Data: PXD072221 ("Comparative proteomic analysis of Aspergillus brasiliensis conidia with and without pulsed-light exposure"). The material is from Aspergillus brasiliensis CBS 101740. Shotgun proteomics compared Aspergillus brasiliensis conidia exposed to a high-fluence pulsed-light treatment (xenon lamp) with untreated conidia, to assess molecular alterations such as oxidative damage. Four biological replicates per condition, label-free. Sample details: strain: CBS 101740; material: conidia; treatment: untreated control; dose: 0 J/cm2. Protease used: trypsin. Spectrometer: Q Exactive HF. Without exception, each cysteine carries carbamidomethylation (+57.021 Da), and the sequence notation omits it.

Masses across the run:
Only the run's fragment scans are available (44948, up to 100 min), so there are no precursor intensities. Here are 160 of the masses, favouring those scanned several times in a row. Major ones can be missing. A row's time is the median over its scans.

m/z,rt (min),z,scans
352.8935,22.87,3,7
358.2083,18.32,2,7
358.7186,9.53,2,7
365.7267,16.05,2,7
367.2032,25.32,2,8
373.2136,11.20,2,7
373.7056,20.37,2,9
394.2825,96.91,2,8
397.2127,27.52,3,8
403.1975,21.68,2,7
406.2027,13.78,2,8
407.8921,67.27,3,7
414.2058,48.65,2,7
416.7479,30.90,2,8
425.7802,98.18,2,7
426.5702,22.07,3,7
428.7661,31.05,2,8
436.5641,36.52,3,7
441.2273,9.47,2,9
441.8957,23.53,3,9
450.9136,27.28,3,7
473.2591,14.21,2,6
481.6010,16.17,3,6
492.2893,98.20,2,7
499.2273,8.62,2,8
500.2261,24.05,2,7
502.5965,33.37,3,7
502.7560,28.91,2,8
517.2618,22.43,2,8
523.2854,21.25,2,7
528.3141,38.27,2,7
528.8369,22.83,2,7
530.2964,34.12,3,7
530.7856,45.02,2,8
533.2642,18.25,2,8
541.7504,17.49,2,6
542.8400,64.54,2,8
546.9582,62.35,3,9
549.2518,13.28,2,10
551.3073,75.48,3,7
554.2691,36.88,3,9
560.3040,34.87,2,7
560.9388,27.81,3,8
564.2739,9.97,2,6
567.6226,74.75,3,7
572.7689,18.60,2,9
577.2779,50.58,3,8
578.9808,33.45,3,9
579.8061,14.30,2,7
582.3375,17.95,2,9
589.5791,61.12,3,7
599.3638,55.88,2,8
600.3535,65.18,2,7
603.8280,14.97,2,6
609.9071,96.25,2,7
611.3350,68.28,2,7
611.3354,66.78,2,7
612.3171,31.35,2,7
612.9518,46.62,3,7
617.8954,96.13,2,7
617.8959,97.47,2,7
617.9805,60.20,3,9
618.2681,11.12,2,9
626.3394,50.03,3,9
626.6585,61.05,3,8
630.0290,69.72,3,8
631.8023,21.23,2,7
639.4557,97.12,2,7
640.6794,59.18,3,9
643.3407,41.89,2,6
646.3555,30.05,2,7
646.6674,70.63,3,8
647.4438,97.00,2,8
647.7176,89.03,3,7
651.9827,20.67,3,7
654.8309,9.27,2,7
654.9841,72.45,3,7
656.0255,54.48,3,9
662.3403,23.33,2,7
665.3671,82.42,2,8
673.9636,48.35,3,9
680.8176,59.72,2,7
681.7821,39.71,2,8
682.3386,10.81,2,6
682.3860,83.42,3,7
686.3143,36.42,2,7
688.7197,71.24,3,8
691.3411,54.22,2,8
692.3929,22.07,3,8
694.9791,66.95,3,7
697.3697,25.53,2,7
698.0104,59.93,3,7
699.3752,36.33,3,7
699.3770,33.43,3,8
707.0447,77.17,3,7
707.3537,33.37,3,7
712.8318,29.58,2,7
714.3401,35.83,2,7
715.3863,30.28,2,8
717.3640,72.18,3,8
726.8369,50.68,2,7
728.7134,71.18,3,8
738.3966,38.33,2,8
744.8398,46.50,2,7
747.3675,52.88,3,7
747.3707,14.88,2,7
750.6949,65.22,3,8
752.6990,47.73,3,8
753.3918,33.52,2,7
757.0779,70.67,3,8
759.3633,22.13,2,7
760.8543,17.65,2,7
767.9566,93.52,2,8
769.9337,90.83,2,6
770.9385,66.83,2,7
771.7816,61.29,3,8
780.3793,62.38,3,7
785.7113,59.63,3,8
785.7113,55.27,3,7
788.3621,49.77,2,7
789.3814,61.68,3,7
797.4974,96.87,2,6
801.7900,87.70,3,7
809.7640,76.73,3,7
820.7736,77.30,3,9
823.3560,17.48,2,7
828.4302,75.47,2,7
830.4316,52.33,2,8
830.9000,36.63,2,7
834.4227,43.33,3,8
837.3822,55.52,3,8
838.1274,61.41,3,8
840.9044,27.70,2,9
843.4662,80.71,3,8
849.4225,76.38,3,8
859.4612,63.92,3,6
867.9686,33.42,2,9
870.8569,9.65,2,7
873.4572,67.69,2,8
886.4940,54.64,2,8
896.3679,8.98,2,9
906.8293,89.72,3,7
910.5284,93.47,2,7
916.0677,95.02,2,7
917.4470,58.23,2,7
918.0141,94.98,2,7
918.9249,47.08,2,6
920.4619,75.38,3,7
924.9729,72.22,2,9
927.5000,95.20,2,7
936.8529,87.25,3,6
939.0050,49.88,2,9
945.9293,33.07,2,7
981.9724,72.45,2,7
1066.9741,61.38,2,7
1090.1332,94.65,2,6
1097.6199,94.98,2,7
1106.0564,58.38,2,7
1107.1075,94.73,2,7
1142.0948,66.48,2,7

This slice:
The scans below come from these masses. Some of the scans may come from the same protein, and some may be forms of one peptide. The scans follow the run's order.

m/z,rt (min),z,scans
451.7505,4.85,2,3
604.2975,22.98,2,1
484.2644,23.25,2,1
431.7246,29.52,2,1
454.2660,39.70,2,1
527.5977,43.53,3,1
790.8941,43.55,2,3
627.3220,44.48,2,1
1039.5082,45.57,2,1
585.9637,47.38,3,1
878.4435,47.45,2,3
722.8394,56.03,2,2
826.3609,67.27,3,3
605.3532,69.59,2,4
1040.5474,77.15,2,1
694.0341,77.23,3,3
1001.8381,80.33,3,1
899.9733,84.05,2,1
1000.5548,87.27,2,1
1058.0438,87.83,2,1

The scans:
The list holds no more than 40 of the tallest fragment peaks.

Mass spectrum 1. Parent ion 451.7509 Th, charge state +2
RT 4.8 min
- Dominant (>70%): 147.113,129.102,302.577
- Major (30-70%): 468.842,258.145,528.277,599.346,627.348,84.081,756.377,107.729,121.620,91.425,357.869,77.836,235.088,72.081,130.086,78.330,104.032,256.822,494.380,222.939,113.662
Possible peptides: {"REEIVEK": "55%"}
Annotated peaks: 72.081 imm. V, 84.081 imm. K-NH3, 129.102 y1-H2O, 130.086 y1-NH3, 147.113 y1, 258.145 y2-H2O, 528.277 b4, 599.346 y5-H2O, 627.348 b5, 756.377 b6

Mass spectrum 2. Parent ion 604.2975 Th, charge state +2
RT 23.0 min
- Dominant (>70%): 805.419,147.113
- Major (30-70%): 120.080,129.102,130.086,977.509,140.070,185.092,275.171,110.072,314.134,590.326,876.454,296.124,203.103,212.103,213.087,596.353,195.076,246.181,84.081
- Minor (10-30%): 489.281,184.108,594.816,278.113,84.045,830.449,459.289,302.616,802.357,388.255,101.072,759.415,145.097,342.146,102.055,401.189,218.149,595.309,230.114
Possible peptides: {"ETTASQTGWVK": "99%"}
Annotated peaks: 84.045 imm. E-H2O, 84.081 imm. K-NH3, 101.072 imm. Q, 102.055 a1, 129.102 y1-H2O, 130.086 y1-NH3, 147.113 y1, 203.103 a2, 213.087 b2-H2O, 246.181 y2, 314.134 b3-H2O, 489.281 y4, 590.326 y5, 805.419 y7, 876.454 y8, 977.509 y9

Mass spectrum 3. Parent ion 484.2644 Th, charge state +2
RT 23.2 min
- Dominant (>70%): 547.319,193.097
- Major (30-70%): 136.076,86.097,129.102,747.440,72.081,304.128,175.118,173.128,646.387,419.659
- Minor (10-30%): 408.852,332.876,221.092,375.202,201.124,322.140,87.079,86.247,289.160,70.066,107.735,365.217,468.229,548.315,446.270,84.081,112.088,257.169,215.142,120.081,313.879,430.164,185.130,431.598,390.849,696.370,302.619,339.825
Possible peptides: {"GYTVTATVR": "99%"}
Annotated peaks: 72.081 imm. V, 112.088 imm. R-NH3, 136.076 imm. Y, 173.128 int(TV-CO), 175.118 y1, 193.097 a2, 201.124 int(TV), 221.092 b2, 304.128 b3-H2O, 322.140 b3, 365.217 y7-H2O^2+, 446.270 y4, 547.319 y5, 646.387 y6, 747.440 y7

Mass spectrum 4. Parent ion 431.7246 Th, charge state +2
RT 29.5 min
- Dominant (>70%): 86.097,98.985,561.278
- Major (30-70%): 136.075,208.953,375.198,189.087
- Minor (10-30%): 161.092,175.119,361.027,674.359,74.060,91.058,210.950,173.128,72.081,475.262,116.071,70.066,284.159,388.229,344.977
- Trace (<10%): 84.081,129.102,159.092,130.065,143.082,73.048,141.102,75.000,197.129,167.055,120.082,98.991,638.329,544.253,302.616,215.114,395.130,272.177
Possible peptides: {"TSIWAER": "95%"}
Annotated peaks: 74.060 a1, 86.097 imm. L/I, 159.092 imm. W, 161.092 a2, 175.119 y1, 189.087 b2, 284.159 b3-H2O, 375.198 y3, 544.253 y4-NH3, 561.278 y4, 674.359 y5

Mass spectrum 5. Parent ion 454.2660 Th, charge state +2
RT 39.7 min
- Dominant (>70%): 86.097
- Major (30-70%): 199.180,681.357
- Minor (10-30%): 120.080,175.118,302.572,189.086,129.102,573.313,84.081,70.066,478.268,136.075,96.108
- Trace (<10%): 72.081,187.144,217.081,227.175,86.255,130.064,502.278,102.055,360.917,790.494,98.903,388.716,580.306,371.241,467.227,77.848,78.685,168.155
Possible peptides: {"ILTLYER": "95%"}
Annotated peaks: 86.097 imm. L/I, 102.055 imm. E, 136.075 imm. Y, 175.118 y1, 199.180 a2, 227.175 b2, 388.716 y6-H2O^2+, 467.227 y3, 580.306 y4, 681.357 y5

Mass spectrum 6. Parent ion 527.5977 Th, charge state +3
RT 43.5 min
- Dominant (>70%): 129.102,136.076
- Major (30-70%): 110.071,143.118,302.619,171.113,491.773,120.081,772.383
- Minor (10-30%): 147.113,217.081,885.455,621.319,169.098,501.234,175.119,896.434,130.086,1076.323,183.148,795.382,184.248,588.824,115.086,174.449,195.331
Possible peptides: {"VATDNIATDELYQK": "90%"}
Annotated peaks: 129.102 y1-H2O, 130.086 y1-NH3, 136.076 imm. Y, 143.118 a2, 147.113 y1, 171.113 b2, 501.234 b5, 795.382 y6, 896.434 y7

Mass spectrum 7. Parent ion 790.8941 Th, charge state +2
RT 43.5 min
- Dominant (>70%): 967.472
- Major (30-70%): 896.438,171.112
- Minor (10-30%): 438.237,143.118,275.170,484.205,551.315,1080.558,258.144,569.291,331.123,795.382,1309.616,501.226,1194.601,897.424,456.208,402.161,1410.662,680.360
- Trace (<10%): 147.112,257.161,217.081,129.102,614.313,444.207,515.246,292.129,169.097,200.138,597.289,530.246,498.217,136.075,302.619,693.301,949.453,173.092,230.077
Same neutral mass as scan 6, in a different charge state and at about the same time. Shared peaks include scan 6's b2, b5, y1, y6 and y7.
Possible peptides: {"VATDNIATDELYQK": "99%"}
Annotated peaks: 129.102 y1-H2O, 136.075 imm. Y, 143.118 a2, 147.112 y1, 171.112 b2, 173.092 int(AT), 217.081 int(TD), 230.077 int(DN), 257.161 y2-H2O, 258.144 y2-NH3, 275.170 y2, 292.129 int(YQ), 331.123 int(TDN), 402.161 int(ATDN), 438.237 y3, 444.207 int(TDNI), 484.205 b5-NH3, 501.226 b5, 551.315 y4, 597.289 b6-NH3, 614.313 b6, 680.360 y5, 795.382 y6, 896.438 y7, 949.453 y8-H2O, 967.472 y8, 1080.558 y9, 1194.601 y10, 1309.616 y11, 1410.662 y12

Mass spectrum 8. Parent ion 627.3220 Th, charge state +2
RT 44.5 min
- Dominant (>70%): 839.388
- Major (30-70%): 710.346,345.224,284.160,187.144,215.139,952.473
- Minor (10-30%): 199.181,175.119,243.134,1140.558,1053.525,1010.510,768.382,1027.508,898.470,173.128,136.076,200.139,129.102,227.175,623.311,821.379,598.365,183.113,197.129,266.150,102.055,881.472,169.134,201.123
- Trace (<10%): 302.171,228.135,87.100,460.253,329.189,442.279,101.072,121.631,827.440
Possible peptides: {"LSTIESYDGLR": "99%"}
Annotated peaks: 102.055 imm. E, 136.076 imm. Y, 173.128 a2, 175.119 y1, 183.113 b2-H2O, 187.144 int(TI-CO), 197.129 int(TI-H2O), 201.123 b2, 215.139 int(TI), 243.134 int(IE), 284.160 b3-H2O, 302.171 b3, 345.224 y3, 460.253 y4, 623.311 y5, 710.346 y6, 821.379 y7-H2O, 839.388 y7, 952.473 y8, 1053.525 y9, 1140.558 y10

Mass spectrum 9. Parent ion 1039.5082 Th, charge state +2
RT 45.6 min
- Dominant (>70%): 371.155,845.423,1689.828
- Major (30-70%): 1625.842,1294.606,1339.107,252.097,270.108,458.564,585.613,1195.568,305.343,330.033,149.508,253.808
Possible peptides: {"[+42.0106]-ASSTPANIVSDSELM[+15.9949]KNQK": "60%"}
Annotated peaks: 270.108 b3-H2O, 371.155 b4-H2O, 845.423 y15^2+, 1195.568 y10, 1294.606 y11, 1625.842 y15-CH4SO, 1689.828 b16

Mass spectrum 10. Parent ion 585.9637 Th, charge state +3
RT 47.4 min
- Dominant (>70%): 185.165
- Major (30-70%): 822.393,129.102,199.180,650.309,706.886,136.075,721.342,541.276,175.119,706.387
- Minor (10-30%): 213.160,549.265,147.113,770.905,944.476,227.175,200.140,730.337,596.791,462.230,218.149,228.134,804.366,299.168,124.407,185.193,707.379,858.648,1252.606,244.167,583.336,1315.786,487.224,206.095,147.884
Possible peptides: {"ILYDTNTLTATSTGER": "90%"}
Annotated peaks: 136.075 imm. Y, 175.119 y1, 199.180 a2, 227.175 b2, 462.230 y4, 549.265 y5, 650.309 y6, 721.342 y7, 822.393 y8

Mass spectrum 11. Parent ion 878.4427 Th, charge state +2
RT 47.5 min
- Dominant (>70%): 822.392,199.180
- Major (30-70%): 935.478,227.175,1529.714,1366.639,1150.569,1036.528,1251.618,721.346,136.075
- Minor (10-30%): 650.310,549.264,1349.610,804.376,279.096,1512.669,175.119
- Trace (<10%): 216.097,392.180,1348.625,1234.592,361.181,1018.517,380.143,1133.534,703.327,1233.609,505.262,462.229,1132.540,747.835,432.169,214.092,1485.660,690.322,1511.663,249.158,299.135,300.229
The same neutral mass as scan 10, in a different charge state and at about the same time. Shared peaks include scan 10's b2, y1, y4, y5, y6, y7 and y8.
Possible peptides: {"ILYDTNTLTATSTGER": "99%"}
Annotated peaks: 136.075 imm. Y, 175.119 y1, 199.180 a2, 216.097 int(TN), 227.175 b2, 279.096 int(YD), 361.181 y3, 380.143 int(YDT), 392.180 int(LYD), 432.169 int(DTNT), 462.229 y4, 505.262 b4, 549.264 y5, 650.310 y6, 703.327 b6-NH3, 721.346 y7, 804.376 b7-NH3, 822.392 y8, 935.478 y9, 1018.517 b9-NH3, 1036.528 y10, 1133.534 y11-NH3, 1150.569 y11, 1233.609 y12-H2O, 1234.592 y12-NH3, 1251.618 y12, 1348.625 y13-H2O, 1349.610 y13-NH3, 1366.639 y13, 1512.669 y14-NH3, 1529.714 y14

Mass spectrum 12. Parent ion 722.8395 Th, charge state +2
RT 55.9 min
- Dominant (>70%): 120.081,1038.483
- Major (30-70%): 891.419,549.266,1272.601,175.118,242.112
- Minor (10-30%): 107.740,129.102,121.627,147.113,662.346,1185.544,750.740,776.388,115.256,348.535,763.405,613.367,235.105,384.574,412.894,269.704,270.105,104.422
Possible peptides: {"ATSFFDNISSEAR": "99%"}
Annotated peaks: 120.081 imm. F, 175.118 y1, 242.112 b3-H2O, 549.266 y5, 662.346 y6, 776.388 y7, 891.419 y8, 1038.483 y9, 1185.544 y10, 1272.601 y11

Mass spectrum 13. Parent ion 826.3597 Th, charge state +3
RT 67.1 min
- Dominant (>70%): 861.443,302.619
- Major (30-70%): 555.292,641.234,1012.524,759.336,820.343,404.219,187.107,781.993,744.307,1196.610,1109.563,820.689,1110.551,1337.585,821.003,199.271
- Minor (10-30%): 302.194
Possible peptides: unassigned

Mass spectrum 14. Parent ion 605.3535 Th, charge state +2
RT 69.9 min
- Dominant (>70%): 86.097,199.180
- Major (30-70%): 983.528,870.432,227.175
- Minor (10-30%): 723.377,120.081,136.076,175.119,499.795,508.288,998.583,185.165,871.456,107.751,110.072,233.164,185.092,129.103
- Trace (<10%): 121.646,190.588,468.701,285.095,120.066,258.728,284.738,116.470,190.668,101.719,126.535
Possible peptides: {"LIIFNTYGIR": "99%"}
Annotated peaks: 86.097 imm. L/I, 120.081 imm. F, 136.076 imm. Y, 175.119 y1, 199.180 a2, 227.175 b2, 508.288 y4, 723.377 y6, 983.528 y8

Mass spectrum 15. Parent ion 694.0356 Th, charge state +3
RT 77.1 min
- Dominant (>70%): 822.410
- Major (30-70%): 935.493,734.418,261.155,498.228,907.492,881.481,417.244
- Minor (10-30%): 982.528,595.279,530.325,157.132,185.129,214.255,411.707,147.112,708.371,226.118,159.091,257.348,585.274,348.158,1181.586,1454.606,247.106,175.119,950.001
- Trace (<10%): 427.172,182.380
Possible peptides: {"RPEDPIGGIYTFGFIGVNK": "99%"}
Annotated peaks: 147.112 y1, 261.155 y2, 411.707 b8^2+, 417.244 y4, 498.228 b4, 530.325 y5, 595.279 b5, 708.371 b6, 734.418 y7, 822.410 b8, 881.481 y8, 907.492 a9, 935.493 b9, 982.528 y9, 1181.586 b11-H2O

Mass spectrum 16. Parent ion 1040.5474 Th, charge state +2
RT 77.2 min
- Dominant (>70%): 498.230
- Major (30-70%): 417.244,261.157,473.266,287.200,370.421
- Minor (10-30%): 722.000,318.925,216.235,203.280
Same neutral mass as scan 15, at another charge and at about the same time. Shared peaks include that scan's b4, y2 and y4.
Possible peptides: {"RPEDPIGGIYTFGFIGVNK": "60%"}
Annotated peaks: 261.157 y2, 417.244 y4, 498.230 b4

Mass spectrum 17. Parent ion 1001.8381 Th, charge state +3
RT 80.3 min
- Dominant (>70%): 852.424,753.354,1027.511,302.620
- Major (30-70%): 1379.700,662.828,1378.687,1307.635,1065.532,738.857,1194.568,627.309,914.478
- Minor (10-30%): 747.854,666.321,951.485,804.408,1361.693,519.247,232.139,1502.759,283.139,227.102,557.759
Possible peptides: {"YVGTLHEINPEASTIALENVVSFGTEGR": "90%"}
Annotated peaks: 227.102 int(PE), 232.139 y2, 519.247 y5, 627.309 b11^2+, 662.828 b12^2+, 666.321 y6, 747.854 b14-H2O^2+, 753.354 y7, 804.408 b15-H2O^2+, 852.424 y8, 951.485 y9, 1027.511 b9, 1065.532 y10, 1194.568 y11, 1307.635 y12, 1361.693 y13-NH3, 1378.687 y13, 1379.700 y13 13C

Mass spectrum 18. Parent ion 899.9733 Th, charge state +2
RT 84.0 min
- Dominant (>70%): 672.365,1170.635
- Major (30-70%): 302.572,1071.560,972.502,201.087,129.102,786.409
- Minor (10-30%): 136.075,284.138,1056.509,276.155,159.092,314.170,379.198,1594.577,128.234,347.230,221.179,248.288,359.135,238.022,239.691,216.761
Possible peptides: {"EALTDVVVWNPWIEK": "99%"}
Annotated peaks: 129.102 y1-H2O, 159.092 imm. W, 201.087 b2, 276.155 y2, 284.138 int(PW), 314.170 b3, 672.365 y5, 786.409 y6, 972.502 y7, 1071.560 y8, 1170.635 y9

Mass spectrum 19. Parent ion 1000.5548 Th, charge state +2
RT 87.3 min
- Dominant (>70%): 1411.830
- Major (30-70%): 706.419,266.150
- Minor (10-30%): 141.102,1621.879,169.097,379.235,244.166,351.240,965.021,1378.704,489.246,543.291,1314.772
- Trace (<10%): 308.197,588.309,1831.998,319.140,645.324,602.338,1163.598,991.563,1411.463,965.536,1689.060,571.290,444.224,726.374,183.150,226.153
Possible peptides: {"APPLPFTIADVYLMNIPK": "90%"}
Annotated peaks: 141.102 a2, 169.097 b2, 244.166 y2, 266.150 b3, 308.197 int(PPL), 351.240 a4, 379.235 b4, 602.338 y5, 645.324 int(PFTIAD), 965.021 y17^2+, 1163.598 y10, 1621.879 y14, 1831.998 y16

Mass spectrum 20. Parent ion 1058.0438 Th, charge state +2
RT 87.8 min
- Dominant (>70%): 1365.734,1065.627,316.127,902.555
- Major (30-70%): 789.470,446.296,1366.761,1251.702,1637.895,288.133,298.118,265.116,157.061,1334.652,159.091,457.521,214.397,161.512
Possible peptides: {"EWYTGLNWYITELSIVK": "90%"}
Annotated peaks: 159.091 imm. W, 265.116 int(YT), 288.133 a2, 298.118 b2-H2O, 316.127 b2, 446.296 y4, 789.470 y7, 902.555 y8, 1065.627 y9, 1251.702 y10, 1365.734 y11

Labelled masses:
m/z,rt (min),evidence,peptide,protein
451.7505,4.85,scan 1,REEIVEK (uncertain),-
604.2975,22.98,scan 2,ETTASQTGWVK,Uncharacterized protein (A0A1L9U1N3)
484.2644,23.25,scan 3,GYTVTATVR,NAD-dependent epimerase/dehydratase domain-containing protein (A0A1L9U3A9)
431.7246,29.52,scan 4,TSIWAER,Uncharacterized protein (A0A1L9U1N3)
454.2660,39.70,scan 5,ILTLYER,"Tryptophan--tRNA ligase, cytoplasmic (A0A1L9UCY0)"
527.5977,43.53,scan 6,VATDNIATDELYQK,Uncharacterized protein (A0A1L9U1N3)
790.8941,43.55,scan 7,VATDNIATDELYQK,Uncharacterized protein (A0A1L9U1N3)
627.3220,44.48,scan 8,LSTIESYDGLR,Uncharacterized protein (A0A1L9U1N3)
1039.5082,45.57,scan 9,[+42.0106]-ASSTPANIVSDSELM[+15.9949]KNQK (uncertain),"Uncharacterized protein (A0A1L9U1N3), if the peptide is right"
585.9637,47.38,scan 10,ILYDTNTLTATSTGER,Uncharacterized protein (A0A1L9U1N3)
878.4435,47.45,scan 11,ILYDTNTLTATSTGER,Uncharacterized protein (A0A1L9U1N3)
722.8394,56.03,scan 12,ATSFFDNISSEAR,FFD box profile domain-containing protein (A0A1L9UPZ4)
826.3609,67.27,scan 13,not assigned,-
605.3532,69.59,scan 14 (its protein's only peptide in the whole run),LIIFNTYGIR,Calcineurin-like phosphoesterase domain-containing protein (A0A1L9UF18) (rests on one peptide)
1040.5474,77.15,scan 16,RPEDPIGGIYTFGFIGVNK (uncertain),"Uncharacterized protein (A0A1L9U1N3), if the peptide is right"
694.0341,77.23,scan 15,RPEDPIGGIYTFGFIGVNK,Uncharacterized protein (A0A1L9U1N3)
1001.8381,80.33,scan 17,YVGTLHEINPEASTIALENVVSFGTEGR,FFD box profile domain-containing protein (A0A1L9UPZ4)
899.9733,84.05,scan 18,EALTDVVVWNPWIEK,Glucose-6-phosphate 1-epimerase (A0A1L9UHH0)
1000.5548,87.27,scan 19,APPLPFTIADVYLMNIPK,Uncharacterized protein (A0A1L9U1N3)
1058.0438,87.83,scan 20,EWYTGLNWYITELSIVK,Uncharacterized protein (A0A1L9U1N3)

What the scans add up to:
- Scans 2, 4, 6, 7, 8, 10, 11, 15, 19 and 20: 8 peptides of Uncharacterized protein (ASPBRDRAFT_201675, A0A1L9U1N3). These scans cover residues 57-67, 145-162, 216-234, 313-328, 402-408, 519-529 and 1026-1056 of its 1143 residues. Scans 9 and 16 may belong here too.
- Scans 12 and 17: 2 peptides of FFD box profile domain-containing protein (ASPBRDRAFT_194609, A0A1L9UPZ4). These scans cover residues 21-48 and 466-478 of its 560 residues.